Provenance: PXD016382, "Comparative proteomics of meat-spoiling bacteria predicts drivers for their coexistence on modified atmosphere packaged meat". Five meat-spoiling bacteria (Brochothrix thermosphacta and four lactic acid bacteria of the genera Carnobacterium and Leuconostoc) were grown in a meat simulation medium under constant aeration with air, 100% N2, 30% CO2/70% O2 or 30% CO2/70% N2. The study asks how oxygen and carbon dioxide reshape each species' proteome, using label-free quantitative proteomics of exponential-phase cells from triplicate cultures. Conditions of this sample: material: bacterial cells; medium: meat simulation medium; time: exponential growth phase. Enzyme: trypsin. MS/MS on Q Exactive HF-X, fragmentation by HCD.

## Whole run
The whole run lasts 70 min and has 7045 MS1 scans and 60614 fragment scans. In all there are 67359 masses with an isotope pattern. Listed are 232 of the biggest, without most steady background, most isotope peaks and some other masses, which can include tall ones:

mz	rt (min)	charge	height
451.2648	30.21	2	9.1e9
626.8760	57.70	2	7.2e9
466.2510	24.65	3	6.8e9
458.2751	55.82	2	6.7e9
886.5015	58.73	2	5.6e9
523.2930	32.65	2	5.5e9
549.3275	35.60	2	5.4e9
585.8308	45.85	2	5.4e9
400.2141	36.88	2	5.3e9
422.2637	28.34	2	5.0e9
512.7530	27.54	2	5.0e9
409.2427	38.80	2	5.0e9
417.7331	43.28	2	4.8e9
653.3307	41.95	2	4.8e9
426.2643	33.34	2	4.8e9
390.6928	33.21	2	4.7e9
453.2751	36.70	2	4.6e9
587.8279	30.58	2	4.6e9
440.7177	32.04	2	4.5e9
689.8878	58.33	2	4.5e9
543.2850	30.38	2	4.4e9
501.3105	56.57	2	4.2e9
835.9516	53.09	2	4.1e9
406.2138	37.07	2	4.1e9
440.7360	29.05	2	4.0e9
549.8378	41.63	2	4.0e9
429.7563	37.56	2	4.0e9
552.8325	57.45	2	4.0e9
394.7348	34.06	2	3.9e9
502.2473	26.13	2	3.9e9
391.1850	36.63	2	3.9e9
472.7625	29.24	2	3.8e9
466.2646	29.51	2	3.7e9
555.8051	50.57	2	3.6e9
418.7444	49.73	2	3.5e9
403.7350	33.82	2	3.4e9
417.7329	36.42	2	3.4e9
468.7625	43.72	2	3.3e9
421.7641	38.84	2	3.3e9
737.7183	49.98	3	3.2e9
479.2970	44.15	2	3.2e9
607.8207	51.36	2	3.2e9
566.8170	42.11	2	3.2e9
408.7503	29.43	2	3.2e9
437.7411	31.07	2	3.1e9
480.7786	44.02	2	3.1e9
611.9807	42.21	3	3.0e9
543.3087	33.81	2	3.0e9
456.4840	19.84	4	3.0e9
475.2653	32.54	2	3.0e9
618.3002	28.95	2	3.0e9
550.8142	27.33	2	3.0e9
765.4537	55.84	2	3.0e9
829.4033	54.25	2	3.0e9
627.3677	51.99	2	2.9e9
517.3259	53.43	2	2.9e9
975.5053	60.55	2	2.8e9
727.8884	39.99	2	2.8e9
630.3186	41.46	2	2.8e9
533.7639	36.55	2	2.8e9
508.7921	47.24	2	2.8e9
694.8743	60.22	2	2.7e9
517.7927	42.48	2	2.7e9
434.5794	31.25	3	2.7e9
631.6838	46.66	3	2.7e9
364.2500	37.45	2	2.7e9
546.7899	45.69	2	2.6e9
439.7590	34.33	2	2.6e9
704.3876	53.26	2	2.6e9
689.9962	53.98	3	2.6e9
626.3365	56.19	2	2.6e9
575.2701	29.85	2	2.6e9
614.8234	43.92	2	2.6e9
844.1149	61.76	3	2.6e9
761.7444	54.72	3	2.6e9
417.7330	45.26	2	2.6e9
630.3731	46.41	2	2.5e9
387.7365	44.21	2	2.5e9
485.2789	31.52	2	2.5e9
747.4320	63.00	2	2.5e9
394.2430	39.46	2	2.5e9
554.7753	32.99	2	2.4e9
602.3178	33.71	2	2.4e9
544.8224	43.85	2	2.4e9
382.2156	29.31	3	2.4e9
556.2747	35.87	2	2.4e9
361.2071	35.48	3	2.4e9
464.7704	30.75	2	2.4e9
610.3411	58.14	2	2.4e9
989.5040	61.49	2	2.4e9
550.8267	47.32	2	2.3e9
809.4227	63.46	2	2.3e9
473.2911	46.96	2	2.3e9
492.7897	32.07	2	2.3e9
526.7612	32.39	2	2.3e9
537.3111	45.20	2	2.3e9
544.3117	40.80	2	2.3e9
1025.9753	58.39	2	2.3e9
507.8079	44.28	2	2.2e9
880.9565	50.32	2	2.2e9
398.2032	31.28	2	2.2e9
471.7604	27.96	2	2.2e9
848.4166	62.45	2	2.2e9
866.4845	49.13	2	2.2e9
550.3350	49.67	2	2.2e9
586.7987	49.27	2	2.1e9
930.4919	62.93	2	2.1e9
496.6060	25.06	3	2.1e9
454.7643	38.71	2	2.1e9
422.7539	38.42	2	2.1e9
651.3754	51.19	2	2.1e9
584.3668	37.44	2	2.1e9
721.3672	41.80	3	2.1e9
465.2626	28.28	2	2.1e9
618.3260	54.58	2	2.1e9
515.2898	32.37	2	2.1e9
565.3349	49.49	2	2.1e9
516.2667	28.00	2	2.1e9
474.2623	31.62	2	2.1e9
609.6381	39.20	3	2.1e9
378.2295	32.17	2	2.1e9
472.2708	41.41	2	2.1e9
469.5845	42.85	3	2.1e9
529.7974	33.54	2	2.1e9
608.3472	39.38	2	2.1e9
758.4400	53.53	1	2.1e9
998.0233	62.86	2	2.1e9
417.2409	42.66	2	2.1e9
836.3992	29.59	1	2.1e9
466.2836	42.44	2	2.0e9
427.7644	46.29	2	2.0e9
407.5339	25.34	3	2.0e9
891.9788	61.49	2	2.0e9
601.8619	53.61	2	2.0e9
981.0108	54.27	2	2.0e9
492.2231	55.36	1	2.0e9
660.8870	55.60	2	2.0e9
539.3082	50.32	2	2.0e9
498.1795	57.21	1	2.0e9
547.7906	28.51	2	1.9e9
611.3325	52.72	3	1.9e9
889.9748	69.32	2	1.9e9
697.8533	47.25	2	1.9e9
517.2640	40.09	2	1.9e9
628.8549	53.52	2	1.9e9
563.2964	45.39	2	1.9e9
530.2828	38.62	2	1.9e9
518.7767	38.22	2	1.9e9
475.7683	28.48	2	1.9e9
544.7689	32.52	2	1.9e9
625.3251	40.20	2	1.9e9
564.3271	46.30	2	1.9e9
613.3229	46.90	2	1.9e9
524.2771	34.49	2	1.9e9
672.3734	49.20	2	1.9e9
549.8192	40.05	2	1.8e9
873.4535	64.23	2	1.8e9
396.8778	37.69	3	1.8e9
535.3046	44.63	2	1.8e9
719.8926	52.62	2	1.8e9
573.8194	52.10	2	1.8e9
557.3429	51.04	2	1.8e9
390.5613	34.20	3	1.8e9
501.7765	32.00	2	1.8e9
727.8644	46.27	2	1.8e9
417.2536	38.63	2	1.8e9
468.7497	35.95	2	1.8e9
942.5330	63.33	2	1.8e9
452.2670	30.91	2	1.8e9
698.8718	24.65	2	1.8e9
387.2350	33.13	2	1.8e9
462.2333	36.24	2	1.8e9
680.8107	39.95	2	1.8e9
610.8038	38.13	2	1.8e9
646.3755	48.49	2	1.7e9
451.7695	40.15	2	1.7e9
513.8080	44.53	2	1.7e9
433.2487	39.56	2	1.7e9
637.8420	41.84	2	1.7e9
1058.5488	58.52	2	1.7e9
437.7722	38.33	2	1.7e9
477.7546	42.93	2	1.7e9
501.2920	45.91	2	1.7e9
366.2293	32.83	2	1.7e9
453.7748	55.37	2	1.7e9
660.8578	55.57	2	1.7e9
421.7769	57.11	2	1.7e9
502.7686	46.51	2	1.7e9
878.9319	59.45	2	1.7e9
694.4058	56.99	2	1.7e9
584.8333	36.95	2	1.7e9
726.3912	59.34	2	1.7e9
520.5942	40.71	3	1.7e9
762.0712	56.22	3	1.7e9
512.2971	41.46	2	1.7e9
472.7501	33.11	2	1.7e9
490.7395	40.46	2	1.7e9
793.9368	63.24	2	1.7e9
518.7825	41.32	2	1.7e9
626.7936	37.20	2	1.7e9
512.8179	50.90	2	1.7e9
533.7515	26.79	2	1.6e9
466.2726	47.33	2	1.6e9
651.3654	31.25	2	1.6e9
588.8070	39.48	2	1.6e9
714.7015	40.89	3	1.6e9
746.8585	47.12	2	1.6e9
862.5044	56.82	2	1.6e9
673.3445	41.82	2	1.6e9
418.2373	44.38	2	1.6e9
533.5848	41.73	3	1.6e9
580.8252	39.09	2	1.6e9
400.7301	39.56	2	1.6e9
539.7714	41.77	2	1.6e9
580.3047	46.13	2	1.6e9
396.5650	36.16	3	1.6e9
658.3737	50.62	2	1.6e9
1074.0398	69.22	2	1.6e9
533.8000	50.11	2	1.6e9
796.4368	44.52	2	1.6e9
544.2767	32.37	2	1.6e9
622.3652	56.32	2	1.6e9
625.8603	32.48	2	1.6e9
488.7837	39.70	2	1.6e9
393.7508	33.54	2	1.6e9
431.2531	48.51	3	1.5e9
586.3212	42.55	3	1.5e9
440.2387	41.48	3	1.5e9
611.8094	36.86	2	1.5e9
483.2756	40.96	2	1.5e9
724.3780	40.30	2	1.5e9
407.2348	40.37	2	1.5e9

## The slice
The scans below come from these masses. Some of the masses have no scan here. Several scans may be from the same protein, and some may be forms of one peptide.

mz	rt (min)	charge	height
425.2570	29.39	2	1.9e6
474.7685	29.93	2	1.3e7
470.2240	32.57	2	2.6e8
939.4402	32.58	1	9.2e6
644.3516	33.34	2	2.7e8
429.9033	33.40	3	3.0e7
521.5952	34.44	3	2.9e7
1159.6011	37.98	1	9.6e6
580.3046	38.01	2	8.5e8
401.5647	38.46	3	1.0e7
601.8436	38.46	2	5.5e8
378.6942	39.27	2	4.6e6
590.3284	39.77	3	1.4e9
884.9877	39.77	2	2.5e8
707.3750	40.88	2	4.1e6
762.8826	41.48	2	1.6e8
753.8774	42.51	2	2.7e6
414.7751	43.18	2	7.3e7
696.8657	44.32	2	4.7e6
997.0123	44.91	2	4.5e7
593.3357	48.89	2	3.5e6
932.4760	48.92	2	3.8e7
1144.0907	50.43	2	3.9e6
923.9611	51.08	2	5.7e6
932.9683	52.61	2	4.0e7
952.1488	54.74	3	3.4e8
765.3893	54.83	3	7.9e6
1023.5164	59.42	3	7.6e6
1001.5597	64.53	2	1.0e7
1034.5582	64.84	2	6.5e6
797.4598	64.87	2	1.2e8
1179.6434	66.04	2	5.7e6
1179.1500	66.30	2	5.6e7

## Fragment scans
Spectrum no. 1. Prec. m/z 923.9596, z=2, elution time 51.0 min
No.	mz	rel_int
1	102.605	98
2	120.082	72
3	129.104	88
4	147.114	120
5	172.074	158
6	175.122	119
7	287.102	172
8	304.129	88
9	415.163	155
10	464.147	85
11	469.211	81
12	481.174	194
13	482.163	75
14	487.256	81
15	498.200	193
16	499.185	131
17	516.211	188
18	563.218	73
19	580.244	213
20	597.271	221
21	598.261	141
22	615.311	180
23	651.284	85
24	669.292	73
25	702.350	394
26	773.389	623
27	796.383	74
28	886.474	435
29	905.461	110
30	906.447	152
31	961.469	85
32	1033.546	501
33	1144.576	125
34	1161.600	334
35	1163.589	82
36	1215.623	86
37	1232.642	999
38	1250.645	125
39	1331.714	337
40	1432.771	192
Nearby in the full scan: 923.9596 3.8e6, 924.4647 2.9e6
Marked peaks:
mz,ion
147.114,y1+ +K
487.256,y5+
615.311,y6+ +Q
702.350,y7+ +S
773.389,y8+ +A
886.474,y9+ +I
1033.546,y10+ +F
1161.600,y11+ +Q
1232.642,y12+ +A
1331.714,y13+ +V
1432.771,y14+ +T
172.074,b2+ +NG
287.102,b3+ +D
415.163,b4+ +Q
516.211,b5+ +T
129.104,y1-H2O+
1144.576,y11-NH3+
1215.623,y12-NH3+
498.200,b5-H2O+
499.185,b5-NH3+
597.271,b6-H2O+
669.292,b7-NH3+
120.082,imm(F)
Shortlist:
1. NGDQTVAQFIASQN[Ammonia-loss]GSVK (moderate, 65%)
2. NGDQTVAQFIASQ[Ammonia-loss]NGSVK (very weak, 5%)
From: Elongation factor Ts (tsf, A0A9Q3T072), if the peptide is right

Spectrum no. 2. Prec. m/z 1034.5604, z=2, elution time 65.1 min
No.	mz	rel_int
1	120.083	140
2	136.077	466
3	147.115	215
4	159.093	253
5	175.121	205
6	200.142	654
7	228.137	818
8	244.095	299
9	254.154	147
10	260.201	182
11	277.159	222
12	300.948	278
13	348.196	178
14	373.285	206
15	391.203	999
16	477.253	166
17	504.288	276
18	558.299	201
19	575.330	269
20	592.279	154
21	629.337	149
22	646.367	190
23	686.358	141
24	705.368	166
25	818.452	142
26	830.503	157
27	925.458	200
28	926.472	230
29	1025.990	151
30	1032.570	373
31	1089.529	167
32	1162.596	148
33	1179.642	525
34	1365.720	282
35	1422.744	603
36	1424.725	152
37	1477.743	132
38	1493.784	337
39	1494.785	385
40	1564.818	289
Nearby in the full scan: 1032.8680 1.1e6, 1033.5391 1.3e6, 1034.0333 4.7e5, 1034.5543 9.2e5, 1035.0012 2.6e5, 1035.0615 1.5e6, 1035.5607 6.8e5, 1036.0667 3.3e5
Marked peaks:
mz,ion
147.115,y1+ +K
260.201,y2+ +L
373.285,y3+ +L
830.503,y7+
1032.570,y9+ +SD
1179.642,y10+ +F
1365.720,y11+ +W
1422.744,y12+ +G
1493.784,y13+ +A
1564.818,y14+ +A
228.137,b2+ +NI
391.203,b3+ +Y
504.288,b4+ +L
575.330,b5+ +A
646.367,b6+ +A
558.299,b5-NH3+
629.337,b6-NH3+
686.358,b7-NH3+
200.142,a2+
277.159,IY internal
348.196,YLA internal
120.083,imm(F)
136.077,imm(Y)
159.093,imm(W)
1494.785,y13+ M+1
Shortlist:
1. NIYLAAGWFSDTQEVLLK (very strong, 99%)
From: Nucleoside 2-deoxyribosyltransferase (C122C_0373, A0A9Q3SWQ1)

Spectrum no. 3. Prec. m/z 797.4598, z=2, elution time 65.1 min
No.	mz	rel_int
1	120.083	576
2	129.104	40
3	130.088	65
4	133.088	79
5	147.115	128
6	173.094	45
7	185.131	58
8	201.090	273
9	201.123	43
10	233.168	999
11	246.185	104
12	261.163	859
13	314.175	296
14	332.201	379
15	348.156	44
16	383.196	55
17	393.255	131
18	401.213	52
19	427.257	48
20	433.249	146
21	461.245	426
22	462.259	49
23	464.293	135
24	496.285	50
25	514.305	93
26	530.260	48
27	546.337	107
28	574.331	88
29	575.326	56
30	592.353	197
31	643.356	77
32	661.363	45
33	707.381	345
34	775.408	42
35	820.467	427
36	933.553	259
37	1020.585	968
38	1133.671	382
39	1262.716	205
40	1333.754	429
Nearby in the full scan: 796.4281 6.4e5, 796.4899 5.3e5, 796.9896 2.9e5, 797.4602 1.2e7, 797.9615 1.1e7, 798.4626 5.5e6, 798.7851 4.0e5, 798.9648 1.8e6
Marked peaks:
mz,ion
147.115,y1+ +K
246.185,y2+ +V
393.255,y3+ +F
464.293,y4+ +A
592.353,y5+ +Q
707.381,y6+ +D
820.467,y7+ +L
933.553,y8+ +L
1020.585,y9+ +S
1133.671,y10+ +I
1262.716,y11+ +E
1333.754,y12+ +A
261.163,b2+ +FL
332.201,b3+ +A
461.245,b4+ +E
574.331,b5+ +I
661.363,b6+ +S
129.104,y1-H2O+
130.088,y1-NH3+
575.326,y5-NH3+
643.356,b6-H2O+
233.168,a2+
433.249,a4+
546.337,a5+
173.094,AE-CO internal
185.131,LA internal
201.090,AE internal
314.175,LAE internal
120.083,imm(F)
Shortlist:
1. FLAEISLLDQAFVK (very strong, 99%)
From: Elongation factor Ts (tsf, A0A9Q3T072)

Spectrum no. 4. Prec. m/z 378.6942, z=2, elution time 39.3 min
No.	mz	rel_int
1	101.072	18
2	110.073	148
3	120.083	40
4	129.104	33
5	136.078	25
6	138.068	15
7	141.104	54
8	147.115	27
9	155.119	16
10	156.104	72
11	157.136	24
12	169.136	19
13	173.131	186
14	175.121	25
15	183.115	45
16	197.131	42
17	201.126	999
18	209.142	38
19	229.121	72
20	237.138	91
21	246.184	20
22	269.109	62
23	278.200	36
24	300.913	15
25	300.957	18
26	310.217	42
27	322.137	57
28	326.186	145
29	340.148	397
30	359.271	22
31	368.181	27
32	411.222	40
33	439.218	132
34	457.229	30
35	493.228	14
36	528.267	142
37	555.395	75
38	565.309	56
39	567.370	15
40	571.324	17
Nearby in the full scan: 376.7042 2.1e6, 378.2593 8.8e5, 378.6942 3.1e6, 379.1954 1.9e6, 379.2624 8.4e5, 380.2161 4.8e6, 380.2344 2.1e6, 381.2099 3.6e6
Marked peaks: -
Shortlist: not identified

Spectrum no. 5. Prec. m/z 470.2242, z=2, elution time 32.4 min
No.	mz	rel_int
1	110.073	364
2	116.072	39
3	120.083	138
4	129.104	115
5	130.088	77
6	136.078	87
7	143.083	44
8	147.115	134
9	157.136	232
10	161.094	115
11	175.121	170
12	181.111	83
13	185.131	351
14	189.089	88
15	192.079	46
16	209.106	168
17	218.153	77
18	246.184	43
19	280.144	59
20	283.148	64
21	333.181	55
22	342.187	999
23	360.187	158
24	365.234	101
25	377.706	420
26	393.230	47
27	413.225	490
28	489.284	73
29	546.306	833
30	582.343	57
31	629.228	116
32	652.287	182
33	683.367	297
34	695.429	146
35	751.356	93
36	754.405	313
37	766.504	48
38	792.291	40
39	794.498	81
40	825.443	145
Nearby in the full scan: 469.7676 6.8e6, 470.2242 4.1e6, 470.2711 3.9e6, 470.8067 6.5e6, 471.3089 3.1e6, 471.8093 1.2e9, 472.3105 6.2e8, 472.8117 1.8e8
Marked peaks:
mz,ion
147.115,y1+ +K
218.153,y2+ +A
333.181,y3+ +D
652.287,y6+ +GMM
751.356,y7+ +V
189.089,b2+ +TS
129.104,y1-H2O+
130.088,y1-NH3+
161.094,a2+
Shortlist:
1. TSVGMMDAK (strong, 90%)
From: Elongation factor Ts (tsf, A0A9Q3T072)

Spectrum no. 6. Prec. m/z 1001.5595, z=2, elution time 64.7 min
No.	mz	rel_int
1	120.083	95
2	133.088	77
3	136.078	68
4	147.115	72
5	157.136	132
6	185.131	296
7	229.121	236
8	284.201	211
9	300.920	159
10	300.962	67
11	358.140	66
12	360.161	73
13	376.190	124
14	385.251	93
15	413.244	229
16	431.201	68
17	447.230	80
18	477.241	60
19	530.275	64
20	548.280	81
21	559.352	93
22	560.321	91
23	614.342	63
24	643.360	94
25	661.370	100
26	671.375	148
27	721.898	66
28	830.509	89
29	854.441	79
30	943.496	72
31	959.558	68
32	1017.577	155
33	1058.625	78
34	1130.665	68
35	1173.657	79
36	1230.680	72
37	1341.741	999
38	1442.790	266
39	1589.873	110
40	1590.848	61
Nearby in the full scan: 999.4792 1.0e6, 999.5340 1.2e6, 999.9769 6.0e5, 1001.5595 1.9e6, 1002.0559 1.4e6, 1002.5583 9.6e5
Marked peaks:
mz,ion
147.115,y1+ +K
559.352,y5+
830.509,y8+ +SAL
959.558,y9+ +E
1058.625,y10+ +V
1173.657,y11+ +D
1341.741,y13+ +PA
671.375,y13++
1442.790,y14+ +T
721.898,y14++
1589.873,y15+ +F
185.131,b2+ +AI
284.201,b3+ +V
413.244,b4+ +E
661.370,b6+ +FT
643.360,b6-H2O+
157.136,a2+
385.251,a4+
229.121,VE internal
376.190,VEF internal
477.241,VEFT internal
120.083,imm(F)
Shortlist:
1. AIVEFTPADVESALALEVK (very strong, 99%)
From: Elongation factor Ts (tsf, A0A9Q3T072)

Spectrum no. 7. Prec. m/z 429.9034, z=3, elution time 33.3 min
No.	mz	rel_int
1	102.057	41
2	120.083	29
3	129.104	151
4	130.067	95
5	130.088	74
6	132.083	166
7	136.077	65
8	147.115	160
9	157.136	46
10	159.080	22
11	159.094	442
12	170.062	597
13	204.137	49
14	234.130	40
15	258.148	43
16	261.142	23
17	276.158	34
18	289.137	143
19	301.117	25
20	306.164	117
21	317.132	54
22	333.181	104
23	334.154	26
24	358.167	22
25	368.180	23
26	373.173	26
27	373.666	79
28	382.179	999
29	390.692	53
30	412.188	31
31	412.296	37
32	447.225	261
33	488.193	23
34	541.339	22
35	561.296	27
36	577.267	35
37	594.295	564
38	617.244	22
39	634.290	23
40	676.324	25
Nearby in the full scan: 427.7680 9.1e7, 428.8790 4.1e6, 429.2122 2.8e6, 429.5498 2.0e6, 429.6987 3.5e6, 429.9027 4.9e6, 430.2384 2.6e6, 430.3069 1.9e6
Marked peaks:
mz,ion
147.115,y1+ +K
276.158,y2+ +E
561.296,y5+ +GDL
676.324,y6+ +D
412.296,b4+
541.339,b5+ +E
129.104,y1-H2O+
130.088,y1-NH3+
258.148,y2-H2O+
130.067,y2-NH3++
102.057,imm(E)
Shortlist:
1. KALVEADGDLEK (strong, 90%)
From: Elongation factor Ts (tsf, A0A9Q3T072)

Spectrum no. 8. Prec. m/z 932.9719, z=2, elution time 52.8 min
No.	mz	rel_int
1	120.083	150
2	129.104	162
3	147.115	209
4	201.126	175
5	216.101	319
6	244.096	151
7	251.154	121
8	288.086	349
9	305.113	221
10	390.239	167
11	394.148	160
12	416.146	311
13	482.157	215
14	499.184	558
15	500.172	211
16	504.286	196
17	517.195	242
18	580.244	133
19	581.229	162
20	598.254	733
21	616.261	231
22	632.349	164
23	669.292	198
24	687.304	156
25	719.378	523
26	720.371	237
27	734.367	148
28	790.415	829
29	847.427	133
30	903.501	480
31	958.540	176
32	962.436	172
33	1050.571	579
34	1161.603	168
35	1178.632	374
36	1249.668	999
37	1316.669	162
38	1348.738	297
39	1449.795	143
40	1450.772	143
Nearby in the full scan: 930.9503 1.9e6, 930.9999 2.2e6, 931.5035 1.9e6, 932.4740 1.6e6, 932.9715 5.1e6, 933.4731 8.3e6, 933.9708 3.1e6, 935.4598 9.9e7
Marked peaks:
mz,ion
147.115,y1+ +K
390.239,y4+ +GSV
504.286,y5+ +N
632.349,y6+ +Q
719.378,y7+ +S
790.415,y8+ +A
903.501,y9+ +I
1050.571,y10+ +F
1178.632,y11+ +Q
1249.668,y12+ +A
1348.738,y13+ +V
1449.795,y14+ +T
288.086,b3+ +N[Deamidated]GD
416.146,b4+ +Q
517.195,b5+ +T
616.261,b6+ +V
687.304,b7+ +A
962.436,b9+ +QF
129.104,y1-H2O+
1161.603,y11-NH3+
499.184,b5-H2O+
500.172,b5-NH3+
598.254,b6-H2O+
669.292,b7-H2O+
201.126,TV internal
216.101,SQ internal
244.096,DQ internal
120.083,imm(F)
Shortlist:
1. N[Deamidated]GDQTVAQFIASQNGSVK (very strong, 99%)
From: Elongation factor Ts (tsf, A0A9Q3T072)

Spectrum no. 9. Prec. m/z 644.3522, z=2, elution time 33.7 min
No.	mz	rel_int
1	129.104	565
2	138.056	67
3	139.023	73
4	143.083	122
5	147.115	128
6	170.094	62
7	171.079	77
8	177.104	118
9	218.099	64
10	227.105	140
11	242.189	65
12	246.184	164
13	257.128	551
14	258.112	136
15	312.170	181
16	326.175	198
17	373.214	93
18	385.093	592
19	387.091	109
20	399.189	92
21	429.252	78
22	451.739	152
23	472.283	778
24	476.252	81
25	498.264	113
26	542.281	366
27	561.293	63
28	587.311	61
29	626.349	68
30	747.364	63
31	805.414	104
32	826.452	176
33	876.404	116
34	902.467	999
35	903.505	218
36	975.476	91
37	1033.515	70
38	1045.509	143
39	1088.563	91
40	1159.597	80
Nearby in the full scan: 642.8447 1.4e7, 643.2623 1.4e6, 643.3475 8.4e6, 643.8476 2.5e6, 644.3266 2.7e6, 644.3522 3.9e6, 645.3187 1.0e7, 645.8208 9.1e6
Marked peaks:
mz,ion
147.115,y1+ +K
561.293,y5+
747.364,y7+ +AD
876.404,y8+ +E
975.476,y9+ +V
1088.563,y10+ +L
1159.597,y11+ +A
129.104,y1-H2O+
498.264,b10-NH3++
Shortlist:
1. KALVEADGDLEK (strong, 90%)
From: Elongation factor Ts (tsf, A0A9Q3T072)
Probably mixed in: AANMPSELSGGQK (2+, m/z 645.32): b2+ 143.083, b3+ 257.128, y5+ 476.252, y8+ 805.414, y9+ 902.467, y10+ 1033.515

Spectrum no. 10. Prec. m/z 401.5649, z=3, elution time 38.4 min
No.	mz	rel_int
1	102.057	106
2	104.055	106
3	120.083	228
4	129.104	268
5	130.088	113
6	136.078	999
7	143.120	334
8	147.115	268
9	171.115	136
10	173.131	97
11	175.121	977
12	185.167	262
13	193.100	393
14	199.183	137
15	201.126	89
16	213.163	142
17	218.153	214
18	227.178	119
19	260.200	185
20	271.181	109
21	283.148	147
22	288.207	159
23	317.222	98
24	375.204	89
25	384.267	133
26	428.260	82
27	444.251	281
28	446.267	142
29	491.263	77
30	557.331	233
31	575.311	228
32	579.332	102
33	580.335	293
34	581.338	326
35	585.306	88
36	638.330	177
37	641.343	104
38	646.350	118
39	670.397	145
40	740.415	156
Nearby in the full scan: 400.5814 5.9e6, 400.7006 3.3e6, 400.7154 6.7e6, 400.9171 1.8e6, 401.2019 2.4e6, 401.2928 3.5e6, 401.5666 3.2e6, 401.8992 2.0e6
Marked peaks:
mz,ion
147.115,y1+ +K
218.153,y2+ +A
317.222,y3+ +V
446.267,y4+ +E
575.311,y5+ +E
646.350,y6+ +A
444.251,b4+
557.331,b5+ +L
129.104,y1-H2O+
130.088,y1-NH3+
201.126,y2-NH3+
428.260,y4-H2O+
102.057,imm(E)
Shortlist:
1. KVTDLAEEVAK (very strong, 99%)
From: Elongation factor Ts (tsf, A0A9Q3T072)

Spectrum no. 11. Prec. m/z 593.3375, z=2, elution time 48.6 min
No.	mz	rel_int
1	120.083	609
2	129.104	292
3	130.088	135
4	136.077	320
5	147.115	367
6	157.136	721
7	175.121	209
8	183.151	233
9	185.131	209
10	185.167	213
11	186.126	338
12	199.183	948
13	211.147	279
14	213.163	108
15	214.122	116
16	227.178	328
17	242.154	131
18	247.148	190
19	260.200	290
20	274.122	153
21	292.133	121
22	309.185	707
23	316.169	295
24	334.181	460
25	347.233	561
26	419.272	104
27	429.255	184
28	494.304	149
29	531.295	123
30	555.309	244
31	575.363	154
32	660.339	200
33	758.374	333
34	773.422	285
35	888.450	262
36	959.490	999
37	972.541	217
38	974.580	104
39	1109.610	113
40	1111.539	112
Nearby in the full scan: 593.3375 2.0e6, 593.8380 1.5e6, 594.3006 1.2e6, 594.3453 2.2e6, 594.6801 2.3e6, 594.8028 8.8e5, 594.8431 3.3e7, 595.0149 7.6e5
Marked peaks:
mz,ion
175.121,y1+ +R
531.295,y4+ +EIN
660.339,y5+ +E
773.422,y6+ +L
888.450,y7+ +D
959.490,y8+ +A
227.178,b2+ +LI
199.183,a2+
Shortlist:
1. LIADLEEINR (very strong, 99%)
From: Nucleoside 2-deoxyribosyltransferase (C122C_0373, A0A9Q3SWQ1)

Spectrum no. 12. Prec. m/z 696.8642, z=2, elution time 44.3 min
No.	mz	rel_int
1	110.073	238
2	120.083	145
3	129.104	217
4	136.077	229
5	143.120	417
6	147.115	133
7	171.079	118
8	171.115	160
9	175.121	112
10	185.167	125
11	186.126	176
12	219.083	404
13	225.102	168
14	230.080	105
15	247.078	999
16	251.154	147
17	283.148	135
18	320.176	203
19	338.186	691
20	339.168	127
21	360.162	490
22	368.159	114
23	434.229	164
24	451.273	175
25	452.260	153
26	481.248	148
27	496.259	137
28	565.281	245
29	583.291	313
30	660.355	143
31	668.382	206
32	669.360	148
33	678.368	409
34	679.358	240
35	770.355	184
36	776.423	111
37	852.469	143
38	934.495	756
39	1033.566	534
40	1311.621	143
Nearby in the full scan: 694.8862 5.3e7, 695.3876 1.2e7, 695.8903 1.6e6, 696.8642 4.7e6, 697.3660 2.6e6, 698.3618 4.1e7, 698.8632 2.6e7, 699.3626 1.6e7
Marked peaks:
mz,ion
147.115,y1+ +K
434.229,y4+ +TGE
776.423,y7+ +TQI
934.495,y9+ +GT
1033.566,y10+ +V
247.078,b2+ +DM
360.162,b3+ +I
129.104,y1-H2O+
219.083,a2+
Shortlist:
1. DMIVGTTQITGEK (very strong, 99%)
From: Elongation factor Ts (tsf, A0A9Q3T072)

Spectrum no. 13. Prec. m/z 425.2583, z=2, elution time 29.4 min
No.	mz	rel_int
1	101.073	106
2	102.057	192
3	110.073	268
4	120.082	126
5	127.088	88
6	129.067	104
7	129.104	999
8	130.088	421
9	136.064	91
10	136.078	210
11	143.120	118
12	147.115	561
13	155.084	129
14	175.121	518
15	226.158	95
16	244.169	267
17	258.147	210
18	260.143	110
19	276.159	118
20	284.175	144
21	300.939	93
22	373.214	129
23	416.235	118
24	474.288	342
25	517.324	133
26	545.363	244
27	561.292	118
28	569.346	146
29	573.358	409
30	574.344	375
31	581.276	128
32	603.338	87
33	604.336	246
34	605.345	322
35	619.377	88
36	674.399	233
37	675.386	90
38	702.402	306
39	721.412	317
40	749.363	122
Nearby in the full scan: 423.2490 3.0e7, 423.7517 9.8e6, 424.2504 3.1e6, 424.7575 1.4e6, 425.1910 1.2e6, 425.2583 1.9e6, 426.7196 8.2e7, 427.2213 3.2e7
Marked peaks:
mz,ion
147.115,y1+ +K
276.159,y2+ +E
474.288,b4+
573.358,b5+ +V
702.402,b6+ +E
129.104,y1-H2O+
130.088,y1-NH3+
258.147,y2-H2O+
674.399,y6-H2O+
675.386,y6-NH3+
545.363,a5+
102.057,imm(E)
120.082,imm(F)
Shortlist:
1. RFAVVEK as its M+1 isotope (strong, 95%)
From: Elongation factor Ts (tsf, A0A9Q3T072)

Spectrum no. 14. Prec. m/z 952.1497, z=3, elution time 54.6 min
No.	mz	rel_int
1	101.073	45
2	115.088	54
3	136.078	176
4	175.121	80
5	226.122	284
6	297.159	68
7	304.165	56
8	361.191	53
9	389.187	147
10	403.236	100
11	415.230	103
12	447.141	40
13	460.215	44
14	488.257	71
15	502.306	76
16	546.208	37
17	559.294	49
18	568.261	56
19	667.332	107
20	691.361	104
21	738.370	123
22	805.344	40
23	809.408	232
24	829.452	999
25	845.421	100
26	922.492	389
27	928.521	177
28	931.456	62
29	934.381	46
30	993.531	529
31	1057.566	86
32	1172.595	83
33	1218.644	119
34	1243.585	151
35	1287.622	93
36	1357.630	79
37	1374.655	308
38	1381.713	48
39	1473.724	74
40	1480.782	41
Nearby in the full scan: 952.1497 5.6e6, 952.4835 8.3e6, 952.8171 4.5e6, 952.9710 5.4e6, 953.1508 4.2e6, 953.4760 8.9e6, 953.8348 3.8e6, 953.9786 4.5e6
Marked peaks:
mz,ion
175.121,y1+ +R
304.165,y2+ +E
403.236,y3+ +V
502.306,y4+ +V
829.452,y7+ +PTE
415.230,y7++
928.521,y8+ +V
1057.566,y9+ +E
1172.595,y10+ +D
1287.622,y11+ +D
1374.655,y12+ +S
1473.724,y13+ +V
931.456,y16++ +PQY
568.261,b5+
667.332,b6+ +V
738.370,b7+ +A
809.408,b8+ +A
922.492,b9+ +I
993.531,b10+ +A
1218.644,b12+ +PQ
1381.713,b13+ +Y
691.361,b13++
1480.782,b14+ +V
1357.630,y12-NH3+
226.122,PQ internal
297.159,APQ internal
389.187,PQY internal
447.141,SDDE internal
488.257,PQYV internal
101.073,imm(Q)
136.078,imm(Y)
Shortlist:
1. DIAMHVAAIAPQYVSDDEVPTEVVER (very strong, 99%)
From: Elongation factor Ts (tsf, A0A9Q3T072)

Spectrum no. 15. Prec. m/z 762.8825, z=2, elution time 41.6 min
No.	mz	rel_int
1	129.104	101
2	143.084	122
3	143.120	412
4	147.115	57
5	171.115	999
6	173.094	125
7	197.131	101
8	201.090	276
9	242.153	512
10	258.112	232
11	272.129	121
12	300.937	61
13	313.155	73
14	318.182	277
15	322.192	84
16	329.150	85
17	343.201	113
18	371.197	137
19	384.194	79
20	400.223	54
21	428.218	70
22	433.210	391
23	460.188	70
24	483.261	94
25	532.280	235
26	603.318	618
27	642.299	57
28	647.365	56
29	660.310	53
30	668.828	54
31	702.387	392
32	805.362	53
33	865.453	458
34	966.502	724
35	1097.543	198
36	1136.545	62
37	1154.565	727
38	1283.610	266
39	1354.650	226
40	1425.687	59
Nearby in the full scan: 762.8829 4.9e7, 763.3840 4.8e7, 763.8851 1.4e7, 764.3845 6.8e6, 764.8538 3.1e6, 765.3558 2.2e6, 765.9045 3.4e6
Marked peaks:
mz,ion
147.115,y1+ +K
318.182,y3+ +GN
433.210,y4+ +D
532.280,y5+ +V
603.318,y6+ +A
702.387,y7+ +V
865.453,y8+ +Y
966.502,y9+ +T
1097.543,y10+ +M
1154.565,y11+ +G
1283.610,y12+ +E
1354.650,y13+ +A
1425.687,y14+ +A
171.115,b2+ +VA
242.153,b3+ +A
371.197,b4+ +E
428.218,b5+ +G
660.310,b7+ +MT
129.104,y1-H2O+
1136.545,y11-H2O+
668.828,y13-H2O++
805.362,b8-H2O+
143.120,a2+
343.201,a4+
400.223,a5+
143.084,AA internal
173.094,AE-CO internal
201.090,AE internal
258.112,AEG internal
272.129,AAE internal
329.150,AAEG internal
Shortlist:
1. VAAEGMTYVAVDGNK (very strong, 99%)
From: Elongation factor Ts (tsf, A0A9Q3T072)

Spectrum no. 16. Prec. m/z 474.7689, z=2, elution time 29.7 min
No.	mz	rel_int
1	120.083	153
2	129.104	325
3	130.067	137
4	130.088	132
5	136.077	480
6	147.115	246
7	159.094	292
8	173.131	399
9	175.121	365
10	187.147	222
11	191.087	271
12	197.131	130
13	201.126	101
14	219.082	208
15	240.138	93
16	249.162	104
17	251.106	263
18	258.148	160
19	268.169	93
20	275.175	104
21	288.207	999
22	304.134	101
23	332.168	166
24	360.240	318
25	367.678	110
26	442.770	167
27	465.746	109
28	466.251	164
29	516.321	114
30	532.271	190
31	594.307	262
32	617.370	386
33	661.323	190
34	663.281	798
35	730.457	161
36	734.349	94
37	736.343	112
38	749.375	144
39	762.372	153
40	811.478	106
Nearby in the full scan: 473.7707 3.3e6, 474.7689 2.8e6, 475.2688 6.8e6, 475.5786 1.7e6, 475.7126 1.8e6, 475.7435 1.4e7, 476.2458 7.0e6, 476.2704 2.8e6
Marked peaks:
mz,ion
147.115,y1+ +K
516.321,y5+
617.370,y6+ +T
730.457,y7+ +I
219.082,b2+ +M[Oxidation]A
332.168,b3+ +I
129.104,y1-H2O+
130.088,y1-NH3+
268.169,b3-CH4SO+
191.087,a2+
442.770,precursor-CH4SO++
466.251,precursor-NH3++
Shortlist:
1. M[Oxidation]AITAAQVK (strong, 95%)
From: Elongation factor Ts (tsf, A0A9Q3T072)

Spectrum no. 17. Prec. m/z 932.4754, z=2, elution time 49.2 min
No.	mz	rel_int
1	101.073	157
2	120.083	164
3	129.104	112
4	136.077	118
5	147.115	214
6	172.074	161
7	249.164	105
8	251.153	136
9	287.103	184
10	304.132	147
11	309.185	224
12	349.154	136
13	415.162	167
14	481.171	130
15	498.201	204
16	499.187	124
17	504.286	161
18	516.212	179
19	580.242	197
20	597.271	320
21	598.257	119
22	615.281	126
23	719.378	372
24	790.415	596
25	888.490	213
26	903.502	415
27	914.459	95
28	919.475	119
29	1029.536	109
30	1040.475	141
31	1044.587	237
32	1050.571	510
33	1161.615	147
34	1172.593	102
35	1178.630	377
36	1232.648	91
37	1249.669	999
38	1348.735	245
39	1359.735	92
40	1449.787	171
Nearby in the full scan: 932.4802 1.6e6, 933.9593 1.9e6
Against scan 8, this peptide measures about 0.99 Da lighter. The peaks in common include scan 8's y7+, y8+, y9+, y10+, y11+, y12+, y13+ and y14+. Shifted by that mass: that scan's b4+ to 415.162, b5+ to 516.212, b6+ to 615.281.
Marked peaks:
mz,ion
147.115,y1+ +K
504.286,y5+
719.378,y7+ +SQ
790.415,y8+ +A
903.502,y9+ +I
1050.571,y10+ +F
1178.630,y11+ +Q
1249.669,y12+ +A
1348.735,y13+ +V
1449.787,y14+ +T
172.074,b2+ +NG
287.103,b3+ +D
415.162,b4+ +Q
516.212,b5+ +T
615.281,b6+ +V
129.104,y1-H2O+
1161.615,y11-NH3+
1232.648,y12-NH3+
498.201,b5-H2O+
499.187,b5-NH3+
597.271,b6-H2O+
598.257,b6-NH3+
101.073,imm(Q)
120.083,imm(F)
Shortlist:
1. NGDQTVAQFIASQNGSVK (very strong, 99%)
From: Elongation factor Ts (tsf, A0A9Q3T072)

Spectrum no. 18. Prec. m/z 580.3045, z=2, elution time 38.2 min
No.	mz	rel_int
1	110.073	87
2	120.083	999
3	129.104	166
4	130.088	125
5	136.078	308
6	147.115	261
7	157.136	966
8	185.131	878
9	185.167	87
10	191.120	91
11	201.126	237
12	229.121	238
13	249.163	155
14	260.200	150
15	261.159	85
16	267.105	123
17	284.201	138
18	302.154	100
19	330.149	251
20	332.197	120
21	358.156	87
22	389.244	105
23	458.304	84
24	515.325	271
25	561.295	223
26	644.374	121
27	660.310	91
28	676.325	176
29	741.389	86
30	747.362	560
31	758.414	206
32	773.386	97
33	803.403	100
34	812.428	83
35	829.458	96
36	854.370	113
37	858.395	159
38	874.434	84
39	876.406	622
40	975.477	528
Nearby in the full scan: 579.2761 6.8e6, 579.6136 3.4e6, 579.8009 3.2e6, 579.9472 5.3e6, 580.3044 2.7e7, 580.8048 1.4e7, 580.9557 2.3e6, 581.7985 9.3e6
Compared with scan 7, the neutral mass is about 128.09 Da lighter. The peaks in common include scan 7's y1+, y5+ and y6+. Moved by the same mass: that scan's b4+ to 284.201 (b3+ here).
Marked peaks:
mz,ion
147.115,y1+ +K
389.244,y3+ +LE
561.295,y5+ +GD
676.325,y6+ +D
747.362,y7+ +A
876.406,y8+ +E
975.477,y9+ +V
185.131,b2+ +AL
284.201,b3+ +V
129.104,y1-H2O+
130.088,y1-NH3+
330.149,y6-NH3++
858.395,y8-H2O+
157.136,a2+
201.126,VE-CO internal
229.121,VE internal
Shortlist:
1. ALVEADGDLEK (very strong, 98%)
From: Elongation factor Ts (tsf, A0A9Q3T072)

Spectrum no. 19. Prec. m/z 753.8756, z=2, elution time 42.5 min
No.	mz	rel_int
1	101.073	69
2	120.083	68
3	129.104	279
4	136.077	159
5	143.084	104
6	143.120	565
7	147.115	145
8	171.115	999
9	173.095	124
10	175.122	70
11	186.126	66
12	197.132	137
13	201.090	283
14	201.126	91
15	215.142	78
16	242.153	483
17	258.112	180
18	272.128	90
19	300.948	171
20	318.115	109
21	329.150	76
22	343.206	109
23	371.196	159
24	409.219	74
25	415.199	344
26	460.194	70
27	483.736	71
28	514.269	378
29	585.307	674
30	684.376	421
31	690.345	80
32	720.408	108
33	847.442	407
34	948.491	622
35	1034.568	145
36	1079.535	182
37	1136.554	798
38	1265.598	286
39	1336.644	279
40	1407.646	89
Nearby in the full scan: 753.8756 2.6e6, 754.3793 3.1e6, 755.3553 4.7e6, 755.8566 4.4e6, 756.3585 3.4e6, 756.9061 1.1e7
Relative to scan 15, the neutral mass is about 18.01 Da lighter. Shared peaks include that scan's b2+, b3+, b4+ and y1+. Moved by the same mass: that scan's y4+ to 415.199, y5+ to 514.269, y6+ to 585.307, y7+ to 684.376, y8+ to 847.442.
Marked peaks:
mz,ion
147.115,y1+ +K
415.199,y4+ +D[Dehydrated]GN
514.269,y5+ +V
585.307,y6+ +A
684.376,y7+ +V
847.442,y8+ +Y
948.491,y9+ +T
1079.535,y10+ +M
1136.554,y11+ +G
1265.598,y12+ +E
1336.644,y13+ +A
171.115,b2+ +VA
242.153,b3+ +A
371.196,b4+ +E
129.104,y1-H2O+
143.120,a2+
143.084,AA internal
173.095,AE-CO internal
201.090,AE internal
258.112,AEG internal
272.128,AAE internal
318.115,EGM internal
329.150,AAEG internal
136.077,imm(Y)
Shortlist:
1. VAAEGMTYVAVD[Dehydrated]GNK (strong, 85%)
From: Elongation factor Ts (tsf, A0A9Q3T072)

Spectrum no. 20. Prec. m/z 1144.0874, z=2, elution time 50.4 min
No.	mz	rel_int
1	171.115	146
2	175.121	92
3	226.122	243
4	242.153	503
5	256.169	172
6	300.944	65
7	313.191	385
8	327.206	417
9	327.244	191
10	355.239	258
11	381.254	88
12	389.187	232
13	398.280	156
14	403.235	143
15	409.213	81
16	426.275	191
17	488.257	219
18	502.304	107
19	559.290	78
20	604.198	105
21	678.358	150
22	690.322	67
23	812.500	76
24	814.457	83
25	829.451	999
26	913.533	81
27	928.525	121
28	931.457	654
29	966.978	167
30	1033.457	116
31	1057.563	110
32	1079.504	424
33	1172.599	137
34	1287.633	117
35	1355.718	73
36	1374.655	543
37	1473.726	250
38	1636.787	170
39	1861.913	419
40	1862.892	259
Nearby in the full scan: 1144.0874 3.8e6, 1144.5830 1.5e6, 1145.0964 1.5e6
Against scan 14, this peptide measures about 567.27 Da lighter. The peaks in common include that scan's y7+, y8+, y9+, y10+, y11+, y12+, y13+ and y16++. Shifted by that mass: scan 14's b13+ to 814.457 (b8+ here), b14+ to 913.533 (b9+ here).
Marked peaks:
mz,ion
175.121,y1+ +R
403.235,y3+ +VE
502.304,y4+ +V
829.451,y7+ +PTE
928.525,y8+ +V
1057.563,y9+ +E
1172.599,y10+ +D
1287.633,y11+ +D
1374.655,y12+ +S
1473.726,y13+ +V
1636.787,y14+ +Y
1861.913,y16+ +PQ
931.457,y16++
966.978,y17++ +A
171.115,b2+ +VA
242.153,b3+ +A
355.239,b4+ +I
426.275,b5+ +A
814.457,b8+ +PQY
913.533,b9+ +V
327.244,a4+
398.280,a5+
226.122,PQ internal
256.169,AAI internal
327.206,AAIA internal
389.187,PQY internal
488.257,PQYV internal
690.322,PQYVSD internal
Shortlist:
1. VAAIAPQYVSDDEVPTEVVER (very strong, 99%)
From: Elongation factor Ts (tsf, A0A9Q3T072)

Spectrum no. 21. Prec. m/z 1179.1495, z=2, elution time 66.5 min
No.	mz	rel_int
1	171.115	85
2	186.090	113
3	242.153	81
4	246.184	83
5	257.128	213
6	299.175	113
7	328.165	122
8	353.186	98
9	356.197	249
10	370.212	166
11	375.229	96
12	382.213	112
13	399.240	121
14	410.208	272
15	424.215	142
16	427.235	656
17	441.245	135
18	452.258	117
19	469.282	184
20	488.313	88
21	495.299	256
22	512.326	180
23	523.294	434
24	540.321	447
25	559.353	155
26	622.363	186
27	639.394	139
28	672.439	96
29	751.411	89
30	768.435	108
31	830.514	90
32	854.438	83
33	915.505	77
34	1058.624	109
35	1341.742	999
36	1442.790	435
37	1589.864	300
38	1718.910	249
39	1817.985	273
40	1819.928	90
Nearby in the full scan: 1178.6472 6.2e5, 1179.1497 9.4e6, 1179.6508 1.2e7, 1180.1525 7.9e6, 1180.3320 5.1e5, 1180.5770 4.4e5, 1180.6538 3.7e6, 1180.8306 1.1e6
Relative to scan 6, the neutral mass is about 355.18 Da heavier. The peaks in common include that scan's y5+, y8+, y10+, y13+, y14+ and y15+. Shifted by that mass: that scan's b2+ to 540.321 (b6+ here), b3+ to 639.394 (b7+ here), b4+ to 768.435 (b8+ here).
Marked peaks:
mz,ion
246.184,y2+ +VK
375.229,y3+ +E
488.313,y4+ +L
559.353,y5+ +A
672.439,y6+ +L
830.514,y8+ +SA
1058.624,y10+ +VE
1341.742,y13+ +PAD
1442.790,y14+ +T
1589.864,y15+ +F
1718.910,y16+ +E
1817.985,y17+ +V
171.115,b2+ +AV
242.153,b3+ +A
356.197,b4+ +N
427.235,b5+ +A
540.321,b6+ +I
639.394,b7+ +V
768.435,b8+ +E
915.505,b9+ +F
410.208,b5-NH3+
523.294,b6-NH3+
622.363,b7-NH3+
751.411,b8-NH3+
399.240,a5+
512.326,a6+
186.090,AN internal
257.128,ANA internal
299.175,NAI internal
370.212,ANAI internal
Shortlist:
1. AVANAIVEFTPADVESALALEVK (very strong, 99%)
From: Elongation factor Ts (tsf, A0A9Q3T072)

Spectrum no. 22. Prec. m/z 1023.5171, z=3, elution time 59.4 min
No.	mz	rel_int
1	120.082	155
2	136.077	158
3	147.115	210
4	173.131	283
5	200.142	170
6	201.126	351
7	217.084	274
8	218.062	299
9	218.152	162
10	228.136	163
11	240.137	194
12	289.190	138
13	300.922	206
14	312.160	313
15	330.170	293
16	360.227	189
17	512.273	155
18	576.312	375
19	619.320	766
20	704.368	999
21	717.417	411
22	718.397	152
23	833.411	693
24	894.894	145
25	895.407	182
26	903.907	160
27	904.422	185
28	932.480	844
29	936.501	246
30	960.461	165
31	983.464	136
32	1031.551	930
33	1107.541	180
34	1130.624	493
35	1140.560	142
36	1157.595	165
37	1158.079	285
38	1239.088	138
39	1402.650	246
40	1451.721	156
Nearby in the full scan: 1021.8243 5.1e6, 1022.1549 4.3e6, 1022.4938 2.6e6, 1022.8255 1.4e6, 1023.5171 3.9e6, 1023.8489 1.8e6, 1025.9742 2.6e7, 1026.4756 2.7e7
Marked peaks:
mz,ion
147.115,y1+ +K
218.152,y2+ +A
289.190,y3+ +A
360.227,y4+ +A
576.312,y6+ +SE
704.368,y8+ +GA
833.411,y9+ +E
932.480,y10+ +V
1031.551,y11+ +V
1130.624,y12+ +V
217.084,b2+ +SE
200.142,y2-H2O+
201.126,y2-NH3+
903.907,b18-H2O++
960.461,b19-H2O++
120.082,imm(F)
136.077,imm(Y)
Shortlist:
1. SESENFGAYSHLAGSISSLVVVEGASEAAAK as its M+1 isotope (strong, 85%)
From: Elongation factor Ts (tsf, A0A9Q3T072)

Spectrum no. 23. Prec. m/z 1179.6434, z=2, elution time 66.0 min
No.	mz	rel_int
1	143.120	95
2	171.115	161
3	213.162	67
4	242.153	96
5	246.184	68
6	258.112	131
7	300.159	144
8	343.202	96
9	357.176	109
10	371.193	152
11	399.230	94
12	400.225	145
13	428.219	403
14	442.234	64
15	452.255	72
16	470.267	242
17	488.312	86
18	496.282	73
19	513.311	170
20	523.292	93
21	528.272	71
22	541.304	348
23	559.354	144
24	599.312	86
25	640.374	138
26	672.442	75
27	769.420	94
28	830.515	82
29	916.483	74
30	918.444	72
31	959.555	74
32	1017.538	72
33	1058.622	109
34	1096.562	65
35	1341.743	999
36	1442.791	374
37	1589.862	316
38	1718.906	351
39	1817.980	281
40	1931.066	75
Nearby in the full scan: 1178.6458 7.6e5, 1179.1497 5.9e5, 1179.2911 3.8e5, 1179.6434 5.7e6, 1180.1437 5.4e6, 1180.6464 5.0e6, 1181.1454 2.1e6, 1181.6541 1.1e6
Compared with scan 21, this peptide measures about 0.99 Da heavier. Recurring here: that scan's y6+, y8+, y10+, y13+, y14+, y15+, y16+ and y17+. Moved by the same mass: that scan's b5+ to 428.219, b6+ to 541.304, b7+ to 640.374, b8+ to 769.420, b9+ to 916.483.
Marked peaks:
mz,ion
246.184,y2+ +VK
488.312,y4+ +LE
559.354,y5+ +A
672.442,y6+ +L
830.515,y8+ +SA
959.555,y9+ +E
1058.622,y10+ +V
1341.743,y13+ +PAD
1442.791,y14+ +T
1589.862,y15+ +F
1718.906,y16+ +E
1817.980,y17+ +V
1931.066,y18+ +I
171.115,b2+ +AV
242.153,b3+ +A
428.219,b5+ +N[Deamidated]A
541.304,b6+ +I
640.374,b7+ +V
769.420,b8+ +E
916.483,b9+ +F
1017.538,b10+ +T
523.292,b6-H2O+
143.120,a2+
400.225,a5+
513.311,a6+
213.162,IV internal
258.112,AN[Deamidated]A internal
300.159,N[Deamidated]AI internal
343.202,SALA internal
399.230,N[Deamidated]AIV internal
Shortlist:
1. AVAN[Deamidated]AIVEFTPADVESALALEVK (very strong, 99%)
From: Elongation factor Ts (tsf, A0A9Q3T072)

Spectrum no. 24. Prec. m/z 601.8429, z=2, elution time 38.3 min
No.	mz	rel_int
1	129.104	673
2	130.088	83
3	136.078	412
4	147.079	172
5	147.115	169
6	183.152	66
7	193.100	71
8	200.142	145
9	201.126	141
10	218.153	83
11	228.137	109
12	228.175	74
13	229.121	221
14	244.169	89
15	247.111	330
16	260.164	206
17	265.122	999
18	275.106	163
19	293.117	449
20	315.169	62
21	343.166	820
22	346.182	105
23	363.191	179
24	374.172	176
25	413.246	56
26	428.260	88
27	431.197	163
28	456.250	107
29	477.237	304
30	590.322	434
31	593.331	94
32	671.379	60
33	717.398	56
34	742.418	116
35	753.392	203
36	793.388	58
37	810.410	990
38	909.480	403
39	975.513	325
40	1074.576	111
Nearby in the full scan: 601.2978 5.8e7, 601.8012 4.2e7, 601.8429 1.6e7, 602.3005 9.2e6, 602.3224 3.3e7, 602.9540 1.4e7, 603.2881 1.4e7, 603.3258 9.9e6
Marked peaks:
mz,ion
147.115,y1+ +K
218.153,y2+ +A
975.513,y9+
1074.576,y10+ +V
228.175,b2+ +KV
129.104,y1-H2O+
130.088,y1-NH3+
200.142,y2-H2O+
201.126,y2-NH3+
428.260,y4-H2O+
593.331,precursor-NH3++
Shortlist:
1. KVTDLAEEVAK (strong, 90%)
From: Elongation factor Ts (tsf, A0A9Q3T072)

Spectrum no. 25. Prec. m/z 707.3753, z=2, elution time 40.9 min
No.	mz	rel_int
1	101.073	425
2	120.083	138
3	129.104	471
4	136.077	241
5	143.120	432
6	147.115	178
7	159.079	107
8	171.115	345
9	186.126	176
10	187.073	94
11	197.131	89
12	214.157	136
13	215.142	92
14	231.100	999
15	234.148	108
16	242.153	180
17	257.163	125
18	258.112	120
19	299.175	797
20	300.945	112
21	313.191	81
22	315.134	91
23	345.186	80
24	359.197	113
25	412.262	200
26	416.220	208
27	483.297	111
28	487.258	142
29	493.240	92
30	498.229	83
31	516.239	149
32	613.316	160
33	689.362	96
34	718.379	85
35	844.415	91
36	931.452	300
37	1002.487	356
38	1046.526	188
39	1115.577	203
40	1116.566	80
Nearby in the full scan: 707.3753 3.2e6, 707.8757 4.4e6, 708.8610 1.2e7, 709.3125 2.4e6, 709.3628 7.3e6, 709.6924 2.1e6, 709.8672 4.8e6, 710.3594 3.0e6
Marked peaks:
mz,ion
231.100,y2+ +PD
359.197,y3+ +K
416.220,y4+ +G
487.258,y5+ +A
844.415,y8+ +EDL
931.452,y9+ +S
1002.487,y10+ +A
1115.577,y11+ +L
171.115,b2+ +AV
299.175,b3+ +Q
412.262,b4+ +L
483.297,b5+ +A
613.316,y12-H2O++
143.120,a2+
159.079,AS internal
186.126,GK internal
214.157,QL-CO internal
242.153,QL internal
257.163,AGK internal
313.191,QLA internal
101.073,imm(Q)
Shortlist:
1. AVQLASEDLAGKPD (very strong, 99%)
From: Elongation factor Ts (tsf, A0A9Q3T072)

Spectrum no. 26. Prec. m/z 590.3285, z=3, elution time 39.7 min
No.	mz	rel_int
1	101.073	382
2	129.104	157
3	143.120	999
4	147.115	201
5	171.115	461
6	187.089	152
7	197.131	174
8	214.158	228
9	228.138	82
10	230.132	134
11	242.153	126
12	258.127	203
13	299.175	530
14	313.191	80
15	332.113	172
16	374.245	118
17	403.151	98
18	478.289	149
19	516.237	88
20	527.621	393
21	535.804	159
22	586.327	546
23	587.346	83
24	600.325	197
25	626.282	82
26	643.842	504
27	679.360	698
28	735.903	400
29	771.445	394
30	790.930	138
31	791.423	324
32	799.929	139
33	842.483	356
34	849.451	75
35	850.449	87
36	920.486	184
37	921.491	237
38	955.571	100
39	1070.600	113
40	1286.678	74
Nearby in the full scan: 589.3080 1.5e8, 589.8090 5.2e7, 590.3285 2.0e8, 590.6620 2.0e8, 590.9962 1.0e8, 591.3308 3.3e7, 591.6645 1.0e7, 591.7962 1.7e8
Against scan 25, this peptide measures about 355.23 Da heavier. The peaks in common include that scan's b2+ and b3+. Moved by the same mass: scan 25's y2+ to 586.327 (y5+ here), y4+ to 771.445 (y7+ here), y5+ to 842.483 (y8+ here), y9+ to 1286.678 (y12+ here).
Marked peaks:
mz,ion
147.115,y1+ +K
374.245,y3+ +NI
586.327,y5+ +PD
771.445,y7+ +GK
842.483,y8+ +A
955.571,y9+ +L
478.289,y9++
1070.600,y10+ +D
535.804,y10++
600.325,y11++ +E
1286.678,y12+ +S
643.842,y12++
679.360,y13++ +A
735.903,y14++ +L
799.929,y15++ +Q
171.115,b2+ +AV
299.175,b3+ +Q
129.104,y1-H2O+
790.930,y15-H2O++
791.423,y15-NH3++
143.120,a2+
214.158,QL-CO internal
228.138,VQ internal
242.153,QL internal
313.191,QLA internal
332.113,SED internal
403.151,ASED internal
101.073,imm(Q)
Shortlist:
1. AVQLASEDLAGKPDNIK (very strong, 99%)
From: Elongation factor Ts (tsf, A0A9Q3T072)

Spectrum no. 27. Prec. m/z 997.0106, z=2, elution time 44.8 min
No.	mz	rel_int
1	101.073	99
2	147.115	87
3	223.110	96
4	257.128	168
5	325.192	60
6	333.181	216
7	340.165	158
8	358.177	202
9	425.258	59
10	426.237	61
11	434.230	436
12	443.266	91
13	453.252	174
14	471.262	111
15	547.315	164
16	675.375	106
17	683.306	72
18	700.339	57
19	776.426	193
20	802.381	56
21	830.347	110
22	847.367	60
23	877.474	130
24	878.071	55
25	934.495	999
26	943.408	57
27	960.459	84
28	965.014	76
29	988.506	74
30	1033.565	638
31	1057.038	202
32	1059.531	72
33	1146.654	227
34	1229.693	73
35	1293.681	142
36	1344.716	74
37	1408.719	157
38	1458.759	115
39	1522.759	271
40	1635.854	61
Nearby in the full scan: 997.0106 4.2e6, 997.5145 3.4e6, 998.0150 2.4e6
Relative to scan 12, the neutral mass is about 600.29 Da heavier. Shared peaks include scan 12's y1+, y4+, y7+, y9+ and y10+. Shifted by that mass: that scan's b2+ to 847.367 (b8+ here), b3+ to 960.459 (b9+ here).
Marked peaks:
mz,ion
147.115,y1+ +K
333.181,y3+ +GE
434.230,y4+ +T
547.315,y5+ +I
675.375,y6+ +Q
776.426,y7+ +T
877.474,y8+ +T
934.495,y9+ +G
1033.565,y10+ +V
1146.654,y11+ +I
1293.681,y12+ +M[Oxidation]
1408.719,y13+ +D
1522.759,y14+ +N
1635.854,y15+ +L
257.128,b3+ +AGQ
358.177,b4+ +T
471.262,b5+ +L
700.339,b7+ +ND
847.367,b8+ +M[Oxidation]
960.459,b9+ +I
1059.531,b10+ +V
1229.693,y12-CH4SO+
1344.716,y13-CH4SO+
1458.759,y14-CH4SO+
340.165,b4-H2O+
453.252,b5-H2O+
683.306,b7-NH3+
830.347,b8-NH3+
101.073,a2+
443.266,a5+
965.014,precursor-CH4SO++
988.506,precursor-NH3++
Shortlist:
1. AGQTLNDM[Oxidation]IVGTTQITGEK (very strong, 99%)
From: Elongation factor Ts (tsf, A0A9Q3T072)

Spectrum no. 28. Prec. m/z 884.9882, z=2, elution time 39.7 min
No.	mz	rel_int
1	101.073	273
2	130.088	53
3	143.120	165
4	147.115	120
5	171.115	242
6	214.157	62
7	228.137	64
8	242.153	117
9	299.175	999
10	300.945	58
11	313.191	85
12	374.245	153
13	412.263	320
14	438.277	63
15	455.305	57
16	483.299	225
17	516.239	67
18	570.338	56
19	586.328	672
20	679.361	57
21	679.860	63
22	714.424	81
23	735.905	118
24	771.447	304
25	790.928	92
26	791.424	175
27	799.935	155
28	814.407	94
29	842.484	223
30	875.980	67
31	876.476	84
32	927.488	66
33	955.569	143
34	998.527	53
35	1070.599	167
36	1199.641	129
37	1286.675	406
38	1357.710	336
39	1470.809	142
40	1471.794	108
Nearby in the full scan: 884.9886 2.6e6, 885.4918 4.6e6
The same neutral mass as scan 26, in a different charge state and at about the same time. Shared peaks include scan 26's y7+, y8+, y9+, y10+, y12+, y13++, y14++ and y15++.
Marked peaks:
mz,ion
147.115,y1+ +K
374.245,y3+ +NI
586.328,y5+ +PD
714.424,y6+ +K
771.447,y7+ +G
842.484,y8+ +A
955.569,y9+ +L
1070.599,y10+ +D
1199.641,y11+ +E
1286.675,y12+ +S
1357.710,y13+ +A
679.361,y13++
1470.809,y14+ +L
735.905,y14++
799.935,y15++ +Q
171.115,b2+ +AV
299.175,b3+ +Q
412.263,b4+ +L
483.299,b5+ +A
570.338,b6+ +S
814.407,b8+ +ED
927.488,b9+ +L
998.527,b10+ +A
130.088,y1-NH3+
790.928,y15-H2O++
791.424,y15-NH3++
143.120,a2+
455.305,a5+
875.980,precursor-H2O++
876.476,precursor-NH3++
214.157,QL-CO internal
228.137,VQ internal
242.153,QL internal
313.191,QLA internal
101.073,imm(Q)
679.860,y13++ M+1
Shortlist:
1. AVQLASEDLAGKPDNIK (very strong, 99%)
From: Elongation factor Ts (tsf, A0A9Q3T072)

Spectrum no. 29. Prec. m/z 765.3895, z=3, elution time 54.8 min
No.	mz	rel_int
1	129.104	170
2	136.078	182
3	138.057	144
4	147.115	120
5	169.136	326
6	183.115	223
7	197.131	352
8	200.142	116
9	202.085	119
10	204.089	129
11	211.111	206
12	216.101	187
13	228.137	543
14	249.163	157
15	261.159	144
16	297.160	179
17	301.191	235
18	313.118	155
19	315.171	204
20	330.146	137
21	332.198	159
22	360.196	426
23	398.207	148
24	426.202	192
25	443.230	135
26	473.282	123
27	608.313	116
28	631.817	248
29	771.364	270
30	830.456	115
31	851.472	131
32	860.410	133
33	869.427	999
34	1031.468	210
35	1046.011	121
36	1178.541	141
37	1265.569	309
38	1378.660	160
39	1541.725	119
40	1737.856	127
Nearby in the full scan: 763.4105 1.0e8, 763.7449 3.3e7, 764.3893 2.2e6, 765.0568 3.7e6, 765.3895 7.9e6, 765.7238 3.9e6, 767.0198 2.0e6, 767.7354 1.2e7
Marked peaks: -
Shortlist: no reliable match

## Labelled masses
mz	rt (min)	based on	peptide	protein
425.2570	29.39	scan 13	RFAVVEK as its M+1 isotope	tsf
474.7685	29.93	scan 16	M[Oxidation]AITAAQVK	tsf
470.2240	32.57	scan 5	TSVGMMDAK	tsf
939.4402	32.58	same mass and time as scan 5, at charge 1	TSVGMMDAK	tsf
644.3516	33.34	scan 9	KALVEADGDLEK	tsf
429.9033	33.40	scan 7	KALVEADGDLEK	tsf
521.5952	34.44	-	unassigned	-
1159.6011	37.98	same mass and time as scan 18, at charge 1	ALVEADGDLEK	tsf
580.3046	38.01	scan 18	ALVEADGDLEK	tsf
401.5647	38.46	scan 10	KVTDLAEEVAK	tsf
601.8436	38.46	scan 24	KVTDLAEEVAK	tsf
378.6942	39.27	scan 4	unassigned	-
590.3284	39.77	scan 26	AVQLASEDLAGKPDNIK	tsf
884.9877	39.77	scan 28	AVQLASEDLAGKPDNIK	tsf
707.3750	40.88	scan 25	AVQLASEDLAGKPD	tsf
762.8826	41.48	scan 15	VAAEGMTYVAVDGNK	tsf
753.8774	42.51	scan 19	VAAEGMTYVAVD[Dehydrated]GNK	tsf
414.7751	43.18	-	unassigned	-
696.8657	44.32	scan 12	DMIVGTTQITGEK	tsf
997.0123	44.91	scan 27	AGQTLNDM[Oxidation]IVGTTQITGEK	tsf
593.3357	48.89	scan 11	LIADLEEINR	Nucleoside 2-deoxyribosyltransferase (A0A9Q3SWQ1)
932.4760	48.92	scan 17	NGDQTVAQFIASQNGSVK	tsf
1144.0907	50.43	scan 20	VAAIAPQYVSDDEVPTEVVER	tsf
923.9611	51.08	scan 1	NGDQTVAQFIASQN[Ammonia-loss]GSVK (uncertain)	tsf, if the peptide is right
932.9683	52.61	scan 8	N[Deamidated]GDQTVAQFIASQNGSVK	tsf
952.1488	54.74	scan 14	DIAMHVAAIAPQYVSDDEVPTEVVER	tsf
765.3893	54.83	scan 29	unassigned	-
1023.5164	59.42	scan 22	SESENFGAYSHLAGSISSLVVVEGASEAAAK as its M+1 isotope	tsf
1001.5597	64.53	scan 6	AIVEFTPADVESALALEVK	tsf
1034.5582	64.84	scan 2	NIYLAAGWFSDTQEVLLK	Nucleoside 2-deoxyribosyltransferase (A0A9Q3SWQ1)
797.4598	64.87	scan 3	FLAEISLLDQAFVK	tsf
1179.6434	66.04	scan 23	AVAN[Deamidated]AIVEFTPADVESALALEVK	tsf
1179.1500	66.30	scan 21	AVANAIVEFTPADVESALALEVK	tsf

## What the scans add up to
- Scans 2 and 11: 2 peptides of Nucleoside 2-deoxyribosyltransferase (C122C_0373, A0A9Q3SWQ1). These scans cover residues 6-15 and 28-45 of its 178 residues.
- Scans 3, 5, 6, 7, 8, 9, 10, 12, 13, 14, 15, 16, 17, 18, 19, 20, 21, 22, 23, 24, 25, 26, 27 and 28: 18 peptides of Elongation factor Ts (tsf, A0A9Q3T072). These scans cover residues 1-9, 15-35, 55-69, 94-135, 140-203, 206-222, 233-264 and 278-288 of its 291 residues. Scan 1 may belong here too.